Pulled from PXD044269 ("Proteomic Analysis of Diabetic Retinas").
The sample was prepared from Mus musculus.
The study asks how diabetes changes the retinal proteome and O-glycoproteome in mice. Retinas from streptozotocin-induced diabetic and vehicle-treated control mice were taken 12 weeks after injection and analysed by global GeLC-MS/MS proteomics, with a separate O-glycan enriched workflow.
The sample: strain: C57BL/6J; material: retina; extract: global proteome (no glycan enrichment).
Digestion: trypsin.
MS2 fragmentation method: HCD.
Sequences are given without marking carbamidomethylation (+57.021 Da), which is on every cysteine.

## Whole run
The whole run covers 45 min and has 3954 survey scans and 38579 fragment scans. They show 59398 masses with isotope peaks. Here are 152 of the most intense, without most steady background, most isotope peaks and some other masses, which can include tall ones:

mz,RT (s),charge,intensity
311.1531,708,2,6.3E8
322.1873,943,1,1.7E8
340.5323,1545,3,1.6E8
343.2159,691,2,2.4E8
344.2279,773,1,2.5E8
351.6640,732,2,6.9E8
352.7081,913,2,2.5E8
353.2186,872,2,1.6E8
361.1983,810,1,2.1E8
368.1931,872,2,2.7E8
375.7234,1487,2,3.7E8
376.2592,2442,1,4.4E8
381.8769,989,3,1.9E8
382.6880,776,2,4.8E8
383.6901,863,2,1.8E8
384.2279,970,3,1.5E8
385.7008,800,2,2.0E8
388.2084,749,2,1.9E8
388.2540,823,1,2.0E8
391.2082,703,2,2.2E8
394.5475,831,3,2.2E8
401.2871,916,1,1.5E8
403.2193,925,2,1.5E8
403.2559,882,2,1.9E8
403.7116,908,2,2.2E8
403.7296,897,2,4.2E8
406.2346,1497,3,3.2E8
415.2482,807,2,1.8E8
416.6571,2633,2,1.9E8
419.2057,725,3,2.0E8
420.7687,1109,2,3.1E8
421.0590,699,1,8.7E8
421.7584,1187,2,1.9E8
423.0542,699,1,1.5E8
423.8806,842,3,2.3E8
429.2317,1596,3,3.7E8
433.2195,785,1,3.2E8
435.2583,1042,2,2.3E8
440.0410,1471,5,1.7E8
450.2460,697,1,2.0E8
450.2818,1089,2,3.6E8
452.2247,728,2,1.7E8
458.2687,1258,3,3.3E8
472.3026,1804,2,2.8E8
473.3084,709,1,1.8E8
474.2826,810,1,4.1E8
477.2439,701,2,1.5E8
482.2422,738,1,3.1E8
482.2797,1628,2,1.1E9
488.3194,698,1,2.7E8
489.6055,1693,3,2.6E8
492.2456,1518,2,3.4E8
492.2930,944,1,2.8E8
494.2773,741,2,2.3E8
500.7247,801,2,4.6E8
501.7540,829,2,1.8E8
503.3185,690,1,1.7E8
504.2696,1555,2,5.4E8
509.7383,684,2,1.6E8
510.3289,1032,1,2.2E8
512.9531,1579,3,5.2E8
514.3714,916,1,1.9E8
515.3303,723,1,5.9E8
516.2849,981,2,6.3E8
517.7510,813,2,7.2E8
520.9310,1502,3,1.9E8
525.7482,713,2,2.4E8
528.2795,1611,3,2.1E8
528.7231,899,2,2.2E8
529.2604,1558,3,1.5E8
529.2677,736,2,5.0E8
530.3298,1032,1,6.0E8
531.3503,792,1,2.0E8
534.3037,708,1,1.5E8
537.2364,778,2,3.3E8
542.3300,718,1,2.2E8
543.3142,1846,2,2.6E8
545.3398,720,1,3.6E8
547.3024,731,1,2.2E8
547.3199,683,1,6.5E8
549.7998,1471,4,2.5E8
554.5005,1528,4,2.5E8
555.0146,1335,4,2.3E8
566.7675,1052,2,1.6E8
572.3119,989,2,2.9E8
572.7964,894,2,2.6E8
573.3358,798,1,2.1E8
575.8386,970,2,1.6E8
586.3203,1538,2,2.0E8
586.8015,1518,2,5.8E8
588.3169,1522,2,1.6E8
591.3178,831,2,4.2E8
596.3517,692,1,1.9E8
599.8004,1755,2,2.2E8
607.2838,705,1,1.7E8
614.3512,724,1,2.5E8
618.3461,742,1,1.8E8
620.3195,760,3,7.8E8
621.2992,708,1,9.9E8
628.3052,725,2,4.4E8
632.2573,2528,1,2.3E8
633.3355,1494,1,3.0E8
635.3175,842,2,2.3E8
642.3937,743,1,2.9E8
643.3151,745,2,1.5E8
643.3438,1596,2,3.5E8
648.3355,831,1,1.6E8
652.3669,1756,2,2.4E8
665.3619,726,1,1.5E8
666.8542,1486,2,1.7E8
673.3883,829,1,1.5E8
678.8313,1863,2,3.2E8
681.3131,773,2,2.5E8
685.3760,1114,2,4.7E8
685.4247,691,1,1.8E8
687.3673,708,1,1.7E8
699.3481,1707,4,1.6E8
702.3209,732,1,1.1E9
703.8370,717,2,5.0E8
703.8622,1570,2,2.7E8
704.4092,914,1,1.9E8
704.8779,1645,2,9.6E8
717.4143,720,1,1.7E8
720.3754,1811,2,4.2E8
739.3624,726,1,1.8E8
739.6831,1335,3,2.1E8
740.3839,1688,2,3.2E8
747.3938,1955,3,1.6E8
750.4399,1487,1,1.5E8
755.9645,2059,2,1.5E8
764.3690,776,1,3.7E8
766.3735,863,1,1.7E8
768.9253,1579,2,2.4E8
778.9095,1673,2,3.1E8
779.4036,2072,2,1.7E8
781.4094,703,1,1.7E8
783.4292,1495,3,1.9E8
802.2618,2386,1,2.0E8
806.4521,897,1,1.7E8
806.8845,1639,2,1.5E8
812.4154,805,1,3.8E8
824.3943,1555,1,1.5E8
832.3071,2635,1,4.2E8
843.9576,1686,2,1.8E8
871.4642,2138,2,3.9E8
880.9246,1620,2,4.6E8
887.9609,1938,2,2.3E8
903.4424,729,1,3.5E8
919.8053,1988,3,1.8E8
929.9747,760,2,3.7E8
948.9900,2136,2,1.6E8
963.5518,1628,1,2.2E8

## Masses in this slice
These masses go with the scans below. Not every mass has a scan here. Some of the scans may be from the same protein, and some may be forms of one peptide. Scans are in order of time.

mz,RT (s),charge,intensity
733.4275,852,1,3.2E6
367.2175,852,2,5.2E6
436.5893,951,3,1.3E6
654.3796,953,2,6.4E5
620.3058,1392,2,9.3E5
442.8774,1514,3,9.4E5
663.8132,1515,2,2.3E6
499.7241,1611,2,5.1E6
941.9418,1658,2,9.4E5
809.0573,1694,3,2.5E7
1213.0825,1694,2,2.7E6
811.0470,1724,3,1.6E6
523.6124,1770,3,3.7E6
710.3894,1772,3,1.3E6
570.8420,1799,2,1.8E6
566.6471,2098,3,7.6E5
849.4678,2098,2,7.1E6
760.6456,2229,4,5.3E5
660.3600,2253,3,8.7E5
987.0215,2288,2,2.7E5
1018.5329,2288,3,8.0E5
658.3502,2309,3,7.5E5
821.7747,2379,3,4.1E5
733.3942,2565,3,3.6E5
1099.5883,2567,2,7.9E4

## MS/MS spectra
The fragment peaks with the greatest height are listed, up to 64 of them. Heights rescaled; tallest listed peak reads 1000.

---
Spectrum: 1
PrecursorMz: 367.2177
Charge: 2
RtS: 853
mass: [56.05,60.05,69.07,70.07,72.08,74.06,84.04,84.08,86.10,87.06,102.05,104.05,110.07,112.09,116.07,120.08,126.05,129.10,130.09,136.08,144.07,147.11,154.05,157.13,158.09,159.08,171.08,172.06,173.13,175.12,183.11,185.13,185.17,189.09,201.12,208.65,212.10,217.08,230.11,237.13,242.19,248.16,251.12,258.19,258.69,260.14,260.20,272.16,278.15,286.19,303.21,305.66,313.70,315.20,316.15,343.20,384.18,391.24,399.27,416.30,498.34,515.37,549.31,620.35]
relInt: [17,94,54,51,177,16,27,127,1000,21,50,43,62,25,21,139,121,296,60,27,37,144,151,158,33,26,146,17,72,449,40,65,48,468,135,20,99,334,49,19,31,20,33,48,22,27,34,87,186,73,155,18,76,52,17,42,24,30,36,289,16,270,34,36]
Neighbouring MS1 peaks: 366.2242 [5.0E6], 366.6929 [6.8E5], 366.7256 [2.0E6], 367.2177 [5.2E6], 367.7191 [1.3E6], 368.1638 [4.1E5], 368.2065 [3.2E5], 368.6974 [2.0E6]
Peak annotations: 147.11 -> y1, 278.15 -> y2, 391.24 -> y3, 549.31 -> y5, 620.35 -> y6, 185.13 -> b2, 272.16 -> b3, 343.20 -> b4, 129.10 -> y1-H2O, 130.09 -> y1-NH3, 260.14 -> y2-H2O, 157.13 -> a2, 315.20 -> a4, 212.10 -> internal-ASA-H2O, 230.11 -> internal-ASA, 60.05 -> Imm-S, 84.08 -> Imm-K-NH3, 86.10 -> Imm-L/I, 104.05 -> Imm-M
Likeliest peptide: IASAIMK - 99%
Source protein: Fumarate hydratase, mitochondrial (Fh, P97807)

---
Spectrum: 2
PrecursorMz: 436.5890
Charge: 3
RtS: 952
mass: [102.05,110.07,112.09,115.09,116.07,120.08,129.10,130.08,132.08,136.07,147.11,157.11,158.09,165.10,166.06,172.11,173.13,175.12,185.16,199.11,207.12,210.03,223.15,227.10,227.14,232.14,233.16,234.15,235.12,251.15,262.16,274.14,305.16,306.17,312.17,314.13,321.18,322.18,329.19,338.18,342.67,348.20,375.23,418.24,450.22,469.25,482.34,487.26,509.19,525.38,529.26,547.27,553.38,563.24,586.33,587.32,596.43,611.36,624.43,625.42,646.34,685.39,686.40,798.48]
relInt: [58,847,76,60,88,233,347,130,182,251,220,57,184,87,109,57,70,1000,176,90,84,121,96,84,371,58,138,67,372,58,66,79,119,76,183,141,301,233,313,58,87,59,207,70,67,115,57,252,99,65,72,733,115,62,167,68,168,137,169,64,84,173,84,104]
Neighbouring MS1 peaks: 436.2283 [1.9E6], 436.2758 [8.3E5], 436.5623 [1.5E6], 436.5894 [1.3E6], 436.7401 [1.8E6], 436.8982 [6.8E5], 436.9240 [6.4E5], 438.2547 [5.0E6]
Peak annotations: 175.12 -> y1, 375.23 -> y3, 342.67 -> y6^2, 482.34 -> b4, 553.38 -> b5, 158.09 -> y1-NH3, 120.08 -> b2-NH3^2, 233.16 -> b4-NH3^2, 525.38 -> a5, 110.07 -> Imm-H, 112.09 -> Imm-R-NH3
Likeliest peptide: RVLIAAHGN[Deamidated]SLR - 98%
Source protein: Phosphoglycerate mutase 1 (Pgam1, Q9DBJ1) (or a close relative)

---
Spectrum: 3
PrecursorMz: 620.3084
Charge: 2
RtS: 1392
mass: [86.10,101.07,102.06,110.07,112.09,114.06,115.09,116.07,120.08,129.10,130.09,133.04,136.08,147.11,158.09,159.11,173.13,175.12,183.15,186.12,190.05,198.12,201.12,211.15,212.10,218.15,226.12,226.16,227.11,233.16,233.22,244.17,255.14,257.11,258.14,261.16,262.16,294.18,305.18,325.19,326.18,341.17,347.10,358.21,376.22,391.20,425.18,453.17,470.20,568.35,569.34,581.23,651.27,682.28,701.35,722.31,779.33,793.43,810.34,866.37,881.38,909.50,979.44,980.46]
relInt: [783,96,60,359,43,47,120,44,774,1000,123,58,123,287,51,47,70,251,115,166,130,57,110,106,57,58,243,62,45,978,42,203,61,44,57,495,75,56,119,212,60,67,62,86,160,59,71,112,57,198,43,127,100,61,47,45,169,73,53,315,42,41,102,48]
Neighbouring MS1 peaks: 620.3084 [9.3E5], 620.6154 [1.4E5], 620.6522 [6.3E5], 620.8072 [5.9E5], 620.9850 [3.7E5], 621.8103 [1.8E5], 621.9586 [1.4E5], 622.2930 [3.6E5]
Peak annotations: 147.11 -> y1, 218.15 -> y2, 305.18 -> y3, 376.22 -> y4, 651.27 -> y6, 722.31 -> y7, 779.33 -> y8, 866.37 -> y9, 979.44 -> y10, 261.16 -> b2, 129.10 -> y1-H2O, 130.09 -> y1-NH3, 201.12 -> y2-NH3, 358.21 -> y4-H2O, 233.16 -> a2, 258.14 -> internal-ISG, 86.10 -> Imm-L/I, 120.08 -> Imm-F, 133.04 -> Imm-C(cam)
Likeliest peptide: LFISGACDASAK - 99%
Source protein: Guanine nucleotide-binding protein G(I)/G(S)/G(T) subunit beta-3 (Gnb3, Q61011)

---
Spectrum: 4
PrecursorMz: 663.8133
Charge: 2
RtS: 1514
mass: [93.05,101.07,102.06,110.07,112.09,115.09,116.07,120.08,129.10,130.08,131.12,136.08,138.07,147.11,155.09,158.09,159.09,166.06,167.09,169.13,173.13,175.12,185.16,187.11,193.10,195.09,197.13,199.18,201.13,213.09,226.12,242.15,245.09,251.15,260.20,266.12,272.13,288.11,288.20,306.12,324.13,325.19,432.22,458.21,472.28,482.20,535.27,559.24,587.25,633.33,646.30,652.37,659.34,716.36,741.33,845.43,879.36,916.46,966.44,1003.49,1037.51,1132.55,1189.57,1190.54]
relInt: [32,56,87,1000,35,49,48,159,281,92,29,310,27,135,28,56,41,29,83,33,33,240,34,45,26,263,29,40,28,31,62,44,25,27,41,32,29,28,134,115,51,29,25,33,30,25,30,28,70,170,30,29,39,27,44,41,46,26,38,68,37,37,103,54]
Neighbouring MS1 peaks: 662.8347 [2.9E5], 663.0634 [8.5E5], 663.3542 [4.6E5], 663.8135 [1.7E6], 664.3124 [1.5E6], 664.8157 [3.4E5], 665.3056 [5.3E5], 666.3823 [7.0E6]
Peak annotations: 175.12 -> y1, 432.22 -> y3, 659.34 -> y5, 845.43 -> y6, 916.46 -> y7, 1003.49 -> y8, 1132.55 -> y9, 1189.57 -> y10, 195.09 -> b2, 324.13 -> b3, 482.20 -> b5, 158.09 -> y1-NH3, 306.12 -> b3-H2O, 167.09 -> a2, 102.06 -> Imm-E, 110.07 -> Imm-H, 112.09 -> Imm-R-NH3, 159.09 -> Imm-W
Likeliest peptide: HGESAWNLE[Methyl]NR - 85%
Source protein: Phosphoglycerate mutase 1 (Pgam1, Q9DBJ1)

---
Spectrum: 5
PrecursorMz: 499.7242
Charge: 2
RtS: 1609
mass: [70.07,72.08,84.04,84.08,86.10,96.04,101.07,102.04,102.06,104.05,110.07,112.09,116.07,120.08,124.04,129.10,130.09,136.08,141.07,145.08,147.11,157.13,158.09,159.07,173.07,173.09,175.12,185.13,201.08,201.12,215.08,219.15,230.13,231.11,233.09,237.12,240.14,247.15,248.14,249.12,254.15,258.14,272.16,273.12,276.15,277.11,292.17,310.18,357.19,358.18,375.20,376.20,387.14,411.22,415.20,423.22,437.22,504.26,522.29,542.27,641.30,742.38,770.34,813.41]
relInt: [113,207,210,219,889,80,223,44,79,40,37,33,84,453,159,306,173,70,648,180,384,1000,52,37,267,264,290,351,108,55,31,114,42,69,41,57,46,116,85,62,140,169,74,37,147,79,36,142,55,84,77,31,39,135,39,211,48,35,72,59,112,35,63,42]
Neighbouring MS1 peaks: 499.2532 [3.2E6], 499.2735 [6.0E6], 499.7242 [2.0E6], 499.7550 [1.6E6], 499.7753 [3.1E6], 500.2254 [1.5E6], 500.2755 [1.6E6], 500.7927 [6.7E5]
Peak annotations: none
Likeliest peptide: unidentified

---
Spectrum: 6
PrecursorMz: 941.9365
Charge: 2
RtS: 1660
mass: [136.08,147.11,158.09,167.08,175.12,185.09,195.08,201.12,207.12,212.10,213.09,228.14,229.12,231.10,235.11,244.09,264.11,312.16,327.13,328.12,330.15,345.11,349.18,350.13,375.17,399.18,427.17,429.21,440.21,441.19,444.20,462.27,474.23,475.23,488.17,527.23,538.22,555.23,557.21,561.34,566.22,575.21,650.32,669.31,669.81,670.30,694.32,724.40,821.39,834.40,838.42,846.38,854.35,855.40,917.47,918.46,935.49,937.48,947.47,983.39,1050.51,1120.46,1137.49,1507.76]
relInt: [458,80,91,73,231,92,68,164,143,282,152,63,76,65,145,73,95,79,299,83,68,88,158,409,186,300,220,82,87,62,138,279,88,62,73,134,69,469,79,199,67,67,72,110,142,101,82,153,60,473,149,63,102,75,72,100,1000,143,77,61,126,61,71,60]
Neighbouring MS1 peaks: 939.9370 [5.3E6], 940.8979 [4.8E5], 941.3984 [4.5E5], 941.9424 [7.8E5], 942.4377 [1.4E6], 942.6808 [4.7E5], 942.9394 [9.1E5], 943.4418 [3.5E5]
Peak annotations: 147.11 -> y1, 650.32 -> y5, 834.40 -> y7, 947.47 -> y8, 235.11 -> b2, 350.13 -> b3, 136.08 -> Imm-Y
Likeliest peptide: YADLTEDQLPSCE[Methyl]SLK - 40%
Source protein: Phosphoglycerate mutase 1 (Pgam1, Q9DBJ1), if the peptide is right

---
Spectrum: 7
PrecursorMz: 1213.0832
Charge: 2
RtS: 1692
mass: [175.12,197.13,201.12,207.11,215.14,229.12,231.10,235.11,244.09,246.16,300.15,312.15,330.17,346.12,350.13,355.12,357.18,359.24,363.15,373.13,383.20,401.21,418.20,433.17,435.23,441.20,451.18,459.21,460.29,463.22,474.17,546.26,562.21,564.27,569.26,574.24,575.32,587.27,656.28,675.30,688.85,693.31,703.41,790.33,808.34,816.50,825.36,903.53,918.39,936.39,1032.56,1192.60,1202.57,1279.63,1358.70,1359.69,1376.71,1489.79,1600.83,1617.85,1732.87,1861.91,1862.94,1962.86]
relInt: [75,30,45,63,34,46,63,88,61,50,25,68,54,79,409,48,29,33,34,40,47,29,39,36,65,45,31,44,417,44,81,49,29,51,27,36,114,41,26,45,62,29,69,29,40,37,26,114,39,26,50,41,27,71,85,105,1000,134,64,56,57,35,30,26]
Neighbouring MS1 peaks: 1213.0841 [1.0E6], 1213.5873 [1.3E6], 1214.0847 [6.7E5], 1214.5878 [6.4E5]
Peak annotations: 175.12 -> y1, 246.16 -> y2, 359.24 -> y3, 460.29 -> y4, 575.32 -> y5, 703.41 -> y6, 816.50 -> y7, 903.53 -> y8, 1032.56 -> y9, 1192.60 -> y10, 1279.63 -> y11, 688.85 -> y12^2, 1732.87 -> y15, 1861.91 -> y16, 235.11 -> b2, 350.13 -> b3, 463.22 -> b4, 564.27 -> b5, 693.31 -> b6, 808.34 -> b7, 936.39 -> b8, 546.26 -> b5-H2O, 675.30 -> b6-H2O, 790.33 -> b7-H2O, 918.39 -> b8-H2O, 207.11 -> a2, 435.23 -> a4, 197.13 -> internal-LT-H2O, 201.12 -> internal-SL, 215.14 -> internal-LT, 231.10 -> internal-TE, 244.09 -> internal-DQ, 300.15 -> internal-ADL, 312.15 -> internal-DLT-H2O, 330.17 -> internal-DLT, 346.12 -> internal-TED, 357.18 -> internal-DQL, 373.13 -> internal-EDQ, 401.21 -> internal-ADLT, 459.21 -> internal-DLTE
Likeliest peptide: YADLTEDQLPSCESLKDTIAR - 99%
Source protein: Phosphoglycerate mutase 1 (Pgam1, Q9DBJ1)

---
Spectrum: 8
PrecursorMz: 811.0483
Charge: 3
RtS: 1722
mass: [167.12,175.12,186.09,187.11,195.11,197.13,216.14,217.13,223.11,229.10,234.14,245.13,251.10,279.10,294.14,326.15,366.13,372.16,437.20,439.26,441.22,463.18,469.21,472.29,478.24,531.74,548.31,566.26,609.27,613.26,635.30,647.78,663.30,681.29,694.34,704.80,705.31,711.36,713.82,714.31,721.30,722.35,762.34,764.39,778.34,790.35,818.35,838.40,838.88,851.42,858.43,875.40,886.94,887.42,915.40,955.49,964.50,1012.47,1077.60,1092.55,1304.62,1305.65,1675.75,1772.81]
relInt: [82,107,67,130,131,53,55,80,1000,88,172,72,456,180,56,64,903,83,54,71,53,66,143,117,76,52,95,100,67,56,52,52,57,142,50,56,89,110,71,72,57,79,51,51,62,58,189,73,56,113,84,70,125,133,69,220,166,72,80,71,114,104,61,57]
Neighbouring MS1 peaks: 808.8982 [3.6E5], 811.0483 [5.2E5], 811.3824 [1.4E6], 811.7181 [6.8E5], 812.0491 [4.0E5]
Peak annotations: 234.14 -> y2, 548.31 -> y5, 711.36 -> y6, 858.43 -> y7, 955.49 -> y8, 478.24 -> y8^2, 1092.55 -> y9, 1304.62 -> y11, 1675.75 -> y14, 838.40 -> y14^2, 1772.81 -> y15, 251.10 -> b2, 366.13 -> b3, 216.14 -> y2-H2O, 694.34 -> y6-NH3, 778.34 -> b14-H2O^2, 223.11 -> a2, 167.12 -> internal-PP-CO, 195.11 -> internal-PP, 197.13 -> internal-VP, 217.13 -> internal-PF-CO, 229.10 -> internal-PM, 245.13 -> internal-PF, 279.10 -> internal-YD, 326.15 -> internal-PPM, 372.16 -> internal-PME[Methyl], 469.21 -> internal-PPME[Methyl], 566.26 -> internal-PPPME[Methyl], 609.27 -> internal-PFYSN, 681.29 -> internal-PPME[Methyl]PD, 721.30 -> internal-PME[Methyl]PDH, 722.35 -> internal-PFYSNI
Likeliest peptide: SYDVPPPPME[Methyl]PDHPFYSNISK - 85%
Source protein: Phosphoglycerate mutase 1 (Pgam1, Q9DBJ1)

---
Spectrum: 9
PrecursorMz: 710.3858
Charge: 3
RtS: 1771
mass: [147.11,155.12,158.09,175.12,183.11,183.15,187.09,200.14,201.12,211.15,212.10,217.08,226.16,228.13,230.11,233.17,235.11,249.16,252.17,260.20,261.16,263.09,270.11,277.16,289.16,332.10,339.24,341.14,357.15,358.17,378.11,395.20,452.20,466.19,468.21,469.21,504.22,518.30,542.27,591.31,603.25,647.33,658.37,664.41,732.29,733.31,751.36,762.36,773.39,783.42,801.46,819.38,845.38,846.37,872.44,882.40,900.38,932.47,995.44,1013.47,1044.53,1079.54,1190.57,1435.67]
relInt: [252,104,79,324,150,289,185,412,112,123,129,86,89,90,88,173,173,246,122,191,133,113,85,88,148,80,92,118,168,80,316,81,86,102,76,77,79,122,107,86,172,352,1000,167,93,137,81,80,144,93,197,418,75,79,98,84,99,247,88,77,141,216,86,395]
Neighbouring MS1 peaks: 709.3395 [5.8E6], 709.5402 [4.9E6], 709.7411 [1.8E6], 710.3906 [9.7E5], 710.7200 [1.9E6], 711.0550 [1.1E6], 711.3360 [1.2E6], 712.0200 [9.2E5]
Peak annotations: 175.12 -> y1, 518.30 -> y4, 647.33 -> y5, 762.36 -> y6, 819.38 -> y7, 932.47 -> y8, 1079.54 -> y9, 228.13 -> b2, 158.09 -> y1-NH3, 1190.57 -> y10-NH3, 773.39 -> y13-H2O^2, 200.14 -> a2
Likeliest peptide: NLKPIKPMQFLGDEE[Methyl]TVR - 80%; else NLKPIKPMQFLGDE[Methyl]ETVR - 5%
Same sequence; the site is what is uncertain.
Source protein: Phosphoglycerate mutase 1 (Pgam1, Q9DBJ1)

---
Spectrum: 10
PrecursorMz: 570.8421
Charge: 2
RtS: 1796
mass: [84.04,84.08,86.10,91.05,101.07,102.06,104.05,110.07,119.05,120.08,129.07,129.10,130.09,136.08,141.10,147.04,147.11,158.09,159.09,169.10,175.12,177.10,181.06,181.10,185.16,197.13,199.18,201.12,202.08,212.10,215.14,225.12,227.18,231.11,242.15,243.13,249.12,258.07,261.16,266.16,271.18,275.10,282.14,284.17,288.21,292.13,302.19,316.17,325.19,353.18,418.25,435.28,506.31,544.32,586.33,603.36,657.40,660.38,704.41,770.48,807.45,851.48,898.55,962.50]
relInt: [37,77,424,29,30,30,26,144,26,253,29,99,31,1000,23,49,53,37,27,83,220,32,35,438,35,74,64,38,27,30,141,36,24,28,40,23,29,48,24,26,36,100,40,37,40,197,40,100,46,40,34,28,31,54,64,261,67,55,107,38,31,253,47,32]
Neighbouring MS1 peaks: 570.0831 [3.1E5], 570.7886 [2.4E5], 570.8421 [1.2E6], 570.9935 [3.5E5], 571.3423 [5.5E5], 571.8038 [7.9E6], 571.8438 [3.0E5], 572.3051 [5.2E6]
Peak annotations: 175.12 -> y1, 288.21 -> y2, 544.32 -> y4, 657.40 -> y5, 770.48 -> y6, 898.55 -> y8, 243.13 -> b2, 158.09 -> y1-NH3, 271.18 -> y2-NH3, 225.12 -> b2-H2O, 282.14 -> b3-H2O, 353.18 -> b4-H2O, 102.06 -> a1, 215.14 -> a2, 242.15 -> internal-IGA, 84.04 -> Imm-E-H2O, 86.10 -> Imm-L/I, 101.07 -> Imm-Q
Likeliest peptide: EIGALLQQLR - 99%
Source protein: CCA tRNA nucleotidyltransferase 1, mitochondrial (Trnt1, Q8K1J6)

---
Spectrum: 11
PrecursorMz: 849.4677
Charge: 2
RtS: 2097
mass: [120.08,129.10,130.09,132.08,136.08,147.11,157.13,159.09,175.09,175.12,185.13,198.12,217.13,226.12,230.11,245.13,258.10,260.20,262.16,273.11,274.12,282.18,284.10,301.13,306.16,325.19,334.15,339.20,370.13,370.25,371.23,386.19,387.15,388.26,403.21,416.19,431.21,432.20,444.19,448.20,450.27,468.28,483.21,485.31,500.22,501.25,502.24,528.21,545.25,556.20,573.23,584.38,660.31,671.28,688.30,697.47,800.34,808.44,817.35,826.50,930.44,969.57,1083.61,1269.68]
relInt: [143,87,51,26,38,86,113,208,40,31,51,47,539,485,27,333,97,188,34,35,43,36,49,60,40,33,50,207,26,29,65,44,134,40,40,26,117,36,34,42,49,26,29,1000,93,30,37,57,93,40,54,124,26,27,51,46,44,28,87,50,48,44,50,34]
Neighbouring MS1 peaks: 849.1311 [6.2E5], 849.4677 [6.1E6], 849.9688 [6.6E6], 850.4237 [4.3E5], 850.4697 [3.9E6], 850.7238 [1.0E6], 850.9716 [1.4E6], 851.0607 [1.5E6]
Peak annotations: 147.11 -> y1, 260.20 -> y2, 388.26 -> y3, 485.31 -> y4, 584.38 -> y5, 697.47 -> y6, 826.50 -> y7, 969.57 -> y8, 1083.61 -> y9, 1269.68 -> y10, 185.13 -> b2, 282.18 -> b3, 129.10 -> y1-H2O, 130.09 -> y1-NH3, 370.25 -> y3-H2O, 371.23 -> y3-NH3, 468.28 -> y4-NH3, 157.13 -> a2, 325.19 -> internal-VPQ, 339.20 -> internal-PQI, 431.21 -> internal-PFW, 444.19 -> internal-WNE[Methyl], 545.25 -> internal-PFWN, 573.23 -> internal-WNE[Methyl]E, 817.35 -> internal-PFWNE[Methyl]E, 120.08 -> Imm-F, 159.09 -> Imm-W
Likeliest peptide: ALPFWNE[Methyl]EIVPQIK - 85%
Source protein: Phosphoglycerate mutase 1 (Pgam1, Q9DBJ1)

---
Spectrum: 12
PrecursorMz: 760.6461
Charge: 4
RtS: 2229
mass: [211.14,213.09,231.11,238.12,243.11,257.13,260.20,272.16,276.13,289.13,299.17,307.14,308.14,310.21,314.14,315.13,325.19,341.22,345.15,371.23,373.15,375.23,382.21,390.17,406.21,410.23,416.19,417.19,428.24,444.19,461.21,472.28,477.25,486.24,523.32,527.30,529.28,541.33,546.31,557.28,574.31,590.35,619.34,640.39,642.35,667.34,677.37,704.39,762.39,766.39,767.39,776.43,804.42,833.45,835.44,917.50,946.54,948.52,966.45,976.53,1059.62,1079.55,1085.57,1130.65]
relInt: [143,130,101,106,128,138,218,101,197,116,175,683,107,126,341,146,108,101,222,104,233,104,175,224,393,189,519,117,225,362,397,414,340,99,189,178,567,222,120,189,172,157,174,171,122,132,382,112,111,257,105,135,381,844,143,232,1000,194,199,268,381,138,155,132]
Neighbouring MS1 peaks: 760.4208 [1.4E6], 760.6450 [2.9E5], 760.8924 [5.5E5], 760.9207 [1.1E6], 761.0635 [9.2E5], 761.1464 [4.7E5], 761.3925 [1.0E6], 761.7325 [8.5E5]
Peak annotations: 375.23 -> y3, 667.34 -> y5, 766.39 -> y6, 976.53 -> y8, 966.45 -> b9, 1079.55 -> b10
Likeliest peptide: HLEGLSEEAIM[Oxidation]ELNLPTGIPIVYELDK - 60%
Source protein: Phosphoglycerate mutase 1 (Pgam1, Q9DBJ1), if the peptide is right
Probably co-isolated: FGANAILGVSLAVCK, 2+, precursor 760.42. Ions: 276.13 -> b3, 307.14 -> y2, 406.21 -> y3, 461.21 -> b5, 477.25 -> y4, 677.37 -> y6, 776.43 -> y7, 833.45 -> y8, 946.54 -> y9

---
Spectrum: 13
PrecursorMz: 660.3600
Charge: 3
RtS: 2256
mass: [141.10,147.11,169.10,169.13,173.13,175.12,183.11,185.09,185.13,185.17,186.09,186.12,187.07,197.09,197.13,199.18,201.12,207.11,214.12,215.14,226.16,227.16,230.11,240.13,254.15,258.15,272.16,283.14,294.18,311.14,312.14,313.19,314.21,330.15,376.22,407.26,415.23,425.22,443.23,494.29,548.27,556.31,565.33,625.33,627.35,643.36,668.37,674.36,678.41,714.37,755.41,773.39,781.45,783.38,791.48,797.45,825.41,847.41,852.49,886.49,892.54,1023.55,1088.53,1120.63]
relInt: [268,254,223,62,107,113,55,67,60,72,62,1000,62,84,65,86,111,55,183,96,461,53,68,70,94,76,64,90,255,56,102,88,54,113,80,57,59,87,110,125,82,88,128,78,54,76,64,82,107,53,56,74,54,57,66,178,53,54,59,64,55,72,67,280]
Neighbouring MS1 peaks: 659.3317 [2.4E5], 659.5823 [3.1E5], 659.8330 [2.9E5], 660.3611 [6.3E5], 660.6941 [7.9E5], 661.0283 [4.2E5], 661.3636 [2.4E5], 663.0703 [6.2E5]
Peak annotations: 147.11 -> y1, 294.18 -> y2, 407.26 -> y3, 494.29 -> y4, 565.33 -> y5, 678.41 -> y6, 791.48 -> y7, 892.54 -> y8, 1120.63 -> y10, 214.12 -> b2, 197.09 -> b2-NH3, 186.12 -> a2, 556.31 -> internal-PMTLL, 668.37 -> internal-PKPMTL
Likeliest peptide: NVEGFSPKPMTLLASLFK - 99%
Source protein: CCA tRNA nucleotidyltransferase 1, mitochondrial (Trnt1, Q8K1J6)

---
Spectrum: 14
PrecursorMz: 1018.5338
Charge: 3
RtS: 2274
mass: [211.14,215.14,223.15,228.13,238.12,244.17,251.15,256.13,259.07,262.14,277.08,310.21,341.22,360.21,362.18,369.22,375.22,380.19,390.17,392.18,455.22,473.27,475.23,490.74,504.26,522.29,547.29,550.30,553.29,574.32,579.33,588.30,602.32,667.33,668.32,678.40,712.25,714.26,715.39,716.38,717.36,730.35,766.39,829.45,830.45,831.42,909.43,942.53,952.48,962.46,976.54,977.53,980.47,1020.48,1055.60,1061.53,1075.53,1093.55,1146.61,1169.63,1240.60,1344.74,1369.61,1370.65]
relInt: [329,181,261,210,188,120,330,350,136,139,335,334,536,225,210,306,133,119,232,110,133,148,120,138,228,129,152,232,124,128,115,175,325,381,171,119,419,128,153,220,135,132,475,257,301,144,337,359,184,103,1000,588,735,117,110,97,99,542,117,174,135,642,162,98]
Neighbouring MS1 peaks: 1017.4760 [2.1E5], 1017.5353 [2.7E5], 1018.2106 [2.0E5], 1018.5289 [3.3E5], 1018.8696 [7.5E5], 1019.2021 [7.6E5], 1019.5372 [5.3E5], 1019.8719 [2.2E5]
Peak annotations: 262.14 -> y2, 375.22 -> y3, 504.26 -> y4, 667.33 -> y5, 976.54 -> y8, 1344.74 -> y12, 251.15 -> b2, 380.19 -> b3, 550.30 -> b5, 766.39 -> b7, 909.43 -> b8, 455.22 -> b8^2, 980.47 -> b9, 490.74 -> b9^2, 1093.55 -> b10, 547.29 -> b10^2, 1240.60 -> b11, 1369.61 -> b12, 362.18 -> b3-H2O, 962.46 -> b9-H2O, 1075.53 -> b10-H2O, 223.15 -> a2, 952.48 -> a9, 211.14 -> internal-LP, 228.13 -> internal-LN, 238.12 -> internal-PTG-H2O, 256.13 -> internal-PTG, 310.21 -> internal-PIV, 341.22 -> internal-LNL, 369.22 -> internal-LPTG, 602.32 -> internal-PIVYE
Likeliest peptide: HLEGLSEE[Methyl]AIM[Oxidation]ELNLPTGIPIVYELDK - 45%; else HLEGLSE[Methyl]EAIM[Oxidation]ELNLPTGIPIVYELDK - 45%
Same sequence; the site is what is uncertain.
Source protein: Phosphoglycerate mutase 1 (Pgam1, Q9DBJ1)

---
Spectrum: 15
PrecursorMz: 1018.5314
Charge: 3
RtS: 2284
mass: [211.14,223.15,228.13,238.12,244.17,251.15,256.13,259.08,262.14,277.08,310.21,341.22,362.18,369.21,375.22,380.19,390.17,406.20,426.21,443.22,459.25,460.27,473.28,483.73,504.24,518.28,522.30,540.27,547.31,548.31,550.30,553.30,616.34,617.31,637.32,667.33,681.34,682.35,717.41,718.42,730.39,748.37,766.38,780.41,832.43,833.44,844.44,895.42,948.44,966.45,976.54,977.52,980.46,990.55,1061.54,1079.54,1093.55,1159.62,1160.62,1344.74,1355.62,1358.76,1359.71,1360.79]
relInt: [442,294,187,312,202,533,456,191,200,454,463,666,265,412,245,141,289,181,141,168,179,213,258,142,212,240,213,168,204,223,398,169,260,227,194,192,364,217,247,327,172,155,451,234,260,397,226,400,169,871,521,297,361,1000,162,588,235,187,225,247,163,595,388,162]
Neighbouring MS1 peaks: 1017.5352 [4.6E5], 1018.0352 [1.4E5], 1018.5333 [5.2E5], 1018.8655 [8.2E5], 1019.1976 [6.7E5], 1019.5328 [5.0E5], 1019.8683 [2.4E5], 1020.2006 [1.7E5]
Peak annotations: 262.14 -> y2, 375.22 -> y3, 518.28 -> y4, 681.34 -> y5, 780.41 -> y6, 990.55 -> y8, 1358.76 -> y12, 251.15 -> b2, 380.19 -> b3, 550.30 -> b5, 637.32 -> b6, 766.38 -> b7, 895.42 -> b8, 966.45 -> b9, 483.73 -> b9^2, 1079.54 -> b10, 540.27 -> b10^2, 1355.62 -> b12, 362.18 -> b3-H2O, 748.37 -> b7-H2O, 948.44 -> b9-H2O, 1061.54 -> b10-H2O, 223.15 -> a2, 522.30 -> a5, 211.14 -> internal-LP, 228.13 -> internal-LN, 238.12 -> internal-PTG-H2O, 256.13 -> internal-PTG, 277.08 -> internal-M[Oxidation]E, 310.21 -> internal-PIV, 369.21 -> internal-LPTG, 390.17 -> internal-IM[Oxidation]E, 406.20 -> internal-VYE[Methyl], 443.22 -> internal-EEAI, 473.28 -> internal-PIVY, 616.34 -> internal-PIVYE[Methyl]
Likeliest peptide: HLEGLSEEAIM[Oxidation]ELNLPTGIPIVYE[Methyl]LDK - 90%
Source protein: Phosphoglycerate mutase 1 (Pgam1, Q9DBJ1)

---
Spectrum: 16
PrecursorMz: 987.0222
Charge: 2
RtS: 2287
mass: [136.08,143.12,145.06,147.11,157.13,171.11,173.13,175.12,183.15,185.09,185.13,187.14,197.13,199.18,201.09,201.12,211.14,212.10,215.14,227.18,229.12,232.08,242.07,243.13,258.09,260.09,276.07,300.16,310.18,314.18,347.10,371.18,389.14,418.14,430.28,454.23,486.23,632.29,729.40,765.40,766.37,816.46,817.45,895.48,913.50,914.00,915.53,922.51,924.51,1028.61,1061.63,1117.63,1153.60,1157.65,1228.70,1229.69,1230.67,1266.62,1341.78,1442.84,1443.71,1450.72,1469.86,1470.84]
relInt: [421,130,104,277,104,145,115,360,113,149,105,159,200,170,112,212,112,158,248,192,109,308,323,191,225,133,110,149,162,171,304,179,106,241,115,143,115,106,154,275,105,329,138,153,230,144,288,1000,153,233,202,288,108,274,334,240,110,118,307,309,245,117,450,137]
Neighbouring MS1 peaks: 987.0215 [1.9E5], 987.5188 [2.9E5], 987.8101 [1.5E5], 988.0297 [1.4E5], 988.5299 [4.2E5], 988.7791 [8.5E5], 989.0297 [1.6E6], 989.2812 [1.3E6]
Peak annotations: 175.12 -> y1, 430.28 -> y4, 816.46 -> y8, 915.53 -> y9, 1028.61 -> y10, 1157.65 -> y11, 1228.70 -> y12, 1341.78 -> y13, 1442.84 -> y14, 232.08 -> b2, 418.14 -> b4, 314.18 -> y3-NH3, 300.16 -> internal-ADI
Likeliest peptide: ACADITLAELVSGLEVVGR - 99%
Source protein: Guanine nucleotide-binding protein G(I)/G(S)/G(T) subunit beta-3 (Gnb3, Q61011)

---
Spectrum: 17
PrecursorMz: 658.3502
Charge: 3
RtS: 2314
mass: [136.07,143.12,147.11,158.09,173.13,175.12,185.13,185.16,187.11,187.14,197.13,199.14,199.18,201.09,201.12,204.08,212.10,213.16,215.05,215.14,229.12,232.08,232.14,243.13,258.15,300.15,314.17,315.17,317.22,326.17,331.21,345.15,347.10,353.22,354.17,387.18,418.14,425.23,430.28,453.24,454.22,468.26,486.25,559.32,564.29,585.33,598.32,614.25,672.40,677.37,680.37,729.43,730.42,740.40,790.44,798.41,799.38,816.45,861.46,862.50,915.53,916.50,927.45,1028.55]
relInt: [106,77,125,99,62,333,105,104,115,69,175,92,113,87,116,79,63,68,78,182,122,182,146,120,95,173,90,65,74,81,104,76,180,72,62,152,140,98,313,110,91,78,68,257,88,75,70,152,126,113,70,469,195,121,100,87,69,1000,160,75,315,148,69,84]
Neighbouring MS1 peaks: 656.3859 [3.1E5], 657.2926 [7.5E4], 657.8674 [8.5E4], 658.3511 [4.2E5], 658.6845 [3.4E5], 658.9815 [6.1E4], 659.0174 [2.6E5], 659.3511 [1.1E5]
The same neutral mass as scan 16, in a different charge state and at about the same time. Shared peaks include that scan's b2, b4, y1, y4, y8 and y9.
Peak annotations: 175.12 -> y1, 232.14 -> y2, 331.21 -> y3, 430.28 -> y4, 559.32 -> y5, 672.40 -> y6, 729.43 -> y7, 816.45 -> y8, 915.53 -> y9, 232.08 -> b2, 418.14 -> b4, 158.09 -> y1-NH3, 862.50 -> y17-H2O^2, 614.25 -> b6-H2O, 204.08 -> a2, 185.13 -> internal-LA, 185.16 -> internal-LV-CO, 187.11 -> internal-VS, 187.14 -> internal-IT-CO, 197.13 -> internal-IT-H2O, 199.14 -> internal-VV, 201.09 -> internal-AE, 201.12 -> internal-DI-CO, 213.16 -> internal-LV, 215.14 -> internal-IT, 229.12 -> internal-DI, 243.13 -> internal-EL, 258.15 -> internal-SGL, 314.17 -> internal-LAE, 347.10 -> internal-CAD, 387.18 -> internal-SGLE
Likeliest peptide: ACADITLAELVSGLEVVGR - 99%
Source protein: Guanine nucleotide-binding protein G(I)/G(S)/G(T) subunit beta-3 (Gnb3, Q61011)

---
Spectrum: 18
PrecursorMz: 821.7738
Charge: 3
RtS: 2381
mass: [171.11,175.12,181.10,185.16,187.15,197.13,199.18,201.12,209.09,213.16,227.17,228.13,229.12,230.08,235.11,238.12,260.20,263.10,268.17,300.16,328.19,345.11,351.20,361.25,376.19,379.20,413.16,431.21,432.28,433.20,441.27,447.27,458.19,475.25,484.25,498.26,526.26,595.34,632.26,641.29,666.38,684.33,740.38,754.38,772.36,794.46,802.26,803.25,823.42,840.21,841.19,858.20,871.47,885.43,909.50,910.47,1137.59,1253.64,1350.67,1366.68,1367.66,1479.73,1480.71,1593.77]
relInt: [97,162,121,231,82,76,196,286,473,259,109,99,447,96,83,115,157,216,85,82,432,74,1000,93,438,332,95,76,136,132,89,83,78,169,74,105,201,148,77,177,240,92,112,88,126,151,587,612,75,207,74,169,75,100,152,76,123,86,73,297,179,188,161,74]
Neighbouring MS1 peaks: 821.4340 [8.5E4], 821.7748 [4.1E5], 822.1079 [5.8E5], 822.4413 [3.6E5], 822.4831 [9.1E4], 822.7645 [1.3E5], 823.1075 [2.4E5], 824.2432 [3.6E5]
Peak annotations: 260.20 -> y2, 361.25 -> y3, 432.28 -> y4, 595.34 -> y5, 666.38 -> y6, 909.50 -> y8, 1137.59 -> y10, 1366.68 -> y12, 740.38 -> y13^2, 871.47 -> b8, 209.09 -> b2-H2O, 379.20 -> b4-H2O, 526.26 -> b5-H2O, 641.29 -> b6-H2O, 754.38 -> b7-H2O, 268.17 -> internal-PGL, 328.19 -> internal-DLV, 376.19 -> internal-LFD, 433.20 -> internal-GLFD, 441.27 -> internal-DLVI, 458.19 -> internal-INDD, 475.25 -> internal-FDLV
Likeliest peptide: EPGLFDLVIINDDLDKAYATLK - 90%
Source protein: Guanylate kinase (Guk1, Q64520)

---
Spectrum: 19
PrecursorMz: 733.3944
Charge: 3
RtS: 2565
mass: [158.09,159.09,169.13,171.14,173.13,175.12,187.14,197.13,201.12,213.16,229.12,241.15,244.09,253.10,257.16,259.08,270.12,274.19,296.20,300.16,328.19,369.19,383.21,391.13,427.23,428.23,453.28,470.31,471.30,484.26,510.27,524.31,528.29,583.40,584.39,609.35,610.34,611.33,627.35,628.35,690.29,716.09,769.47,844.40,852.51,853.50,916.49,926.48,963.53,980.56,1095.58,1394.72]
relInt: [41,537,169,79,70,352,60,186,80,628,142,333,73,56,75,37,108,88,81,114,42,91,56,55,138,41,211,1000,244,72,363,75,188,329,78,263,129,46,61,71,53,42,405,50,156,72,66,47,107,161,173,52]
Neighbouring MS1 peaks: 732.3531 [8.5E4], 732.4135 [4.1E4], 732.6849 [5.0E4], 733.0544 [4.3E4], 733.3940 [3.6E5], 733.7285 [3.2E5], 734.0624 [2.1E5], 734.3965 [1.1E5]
Peak annotations: 175.12 -> y1, 274.19 -> y2, 470.31 -> y4, 583.40 -> y5, 769.47 -> y6, 241.15 -> b2, 427.23 -> b3, 528.29 -> b4, 627.35 -> b5, 158.09 -> y1-NH3, 257.16 -> y2-NH3, 453.28 -> y4-NH3, 852.51 -> y7-CH4SO, 510.27 -> b4-H2O, 609.35 -> b5-H2O, 213.16 -> a2, 169.13 -> internal-PV-CO, 173.13 -> internal-TV-CO, 197.13 -> internal-PV, 201.12 -> internal-TV, 229.12 -> internal-LD, 244.09 -> internal-DQ, 296.20 -> internal-PVV, 328.19 -> internal-VLD, 391.13 -> internal-DQM[Oxidation], 159.09 -> Imm-W
Likeliest peptide: [Delta:H(2)C(2)]-TLWTVLDAIDQM[Oxidation]WLPVVR - 90%
Source protein: Phosphoglycerate mutase 1 (Pgam1, Q9DBJ1)

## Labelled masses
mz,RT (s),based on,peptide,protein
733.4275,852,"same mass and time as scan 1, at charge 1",IASAIMK,Fh
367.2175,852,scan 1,IASAIMK,Fh
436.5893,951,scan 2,RVLIAAHGN[Deamidated]SLR,Pgam1 (or a close relative)
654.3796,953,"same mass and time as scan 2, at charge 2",RVLIAAHGN[Deamidated]SLR,Pgam1 (or a close relative)
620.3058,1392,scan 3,LFISGACDASAK,Gnb3
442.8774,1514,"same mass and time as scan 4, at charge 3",HGESAWNLE[Methyl]NR,Pgam1
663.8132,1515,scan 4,HGESAWNLE[Methyl]NR,Pgam1
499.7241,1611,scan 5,no label,-
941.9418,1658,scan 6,YADLTEDQLPSCE[Methyl]SLK (only a guess),"Pgam1, if the peptide is right"
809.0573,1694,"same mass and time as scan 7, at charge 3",YADLTEDQLPSCESLKDTIAR,Pgam1
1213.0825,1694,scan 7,YADLTEDQLPSCESLKDTIAR,Pgam1
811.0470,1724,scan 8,SYDVPPPPME[Methyl]PDHPFYSNISK,Pgam1
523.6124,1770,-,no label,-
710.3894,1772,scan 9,NLKPIKPMQFLGDEE[Methyl]TVR (site uncertain),Pgam1
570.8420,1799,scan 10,EIGALLQQLR,Trnt1
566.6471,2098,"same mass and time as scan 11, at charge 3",ALPFWNE[Methyl]EIVPQIK,Pgam1
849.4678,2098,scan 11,ALPFWNE[Methyl]EIVPQIK,Pgam1
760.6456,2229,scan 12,HLEGLSEEAIM[Oxidation]ELNLPTGIPIVYELDK (uncertain),"Pgam1, if the peptide is right"
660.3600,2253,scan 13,NVEGFSPKPMTLLASLFK,Trnt1
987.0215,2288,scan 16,ACADITLAELVSGLEVVGR,Gnb3
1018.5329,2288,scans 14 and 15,HLEGLSEEAIM[Oxidation]ELNLPTGIPIVYE[Methyl]LDK,Pgam1
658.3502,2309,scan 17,ACADITLAELVSGLEVVGR,Gnb3
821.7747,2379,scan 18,EPGLFDLVIINDDLDKAYATLK,Guk1
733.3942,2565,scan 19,[Delta:H(2)C(2)]-TLWTVLDAIDQM[Oxidation]WLPVVR,Pgam1
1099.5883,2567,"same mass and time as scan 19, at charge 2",[Delta:H(2)C(2)]-TLWTVLDAIDQM[Oxidation]WLPVVR,Pgam1

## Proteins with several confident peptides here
- Scans 2, 4, 7, 8, 9, 11, 14, 15 and 19: 8 peptides of Phosphoglycerate mutase 1 (Pgam1, Q9DBJ1). These scans cover residues 11-21, 66-83, 118-138, 142-176, 180-191 and 196-240 of its 254 residues. 1 of the peptides could also come from a close relative. Scans 6 and 12 may belong here too.
- Scans 3, 16 and 17: 2 peptides of Guanine nucleotide-binding protein G(I)/G(S)/G(T) subunit beta-3 (Gnb3, Q61011). These scans cover residues 24-42 and 198-209 of its 340 residues.
- Scans 10 and 13: 2 peptides of CCA tRNA nucleotidyltransferase 1, mitochondrial (Trnt1, Q8K1J6). These scans cover residues 284-301 and 403-412 of its 434 residues.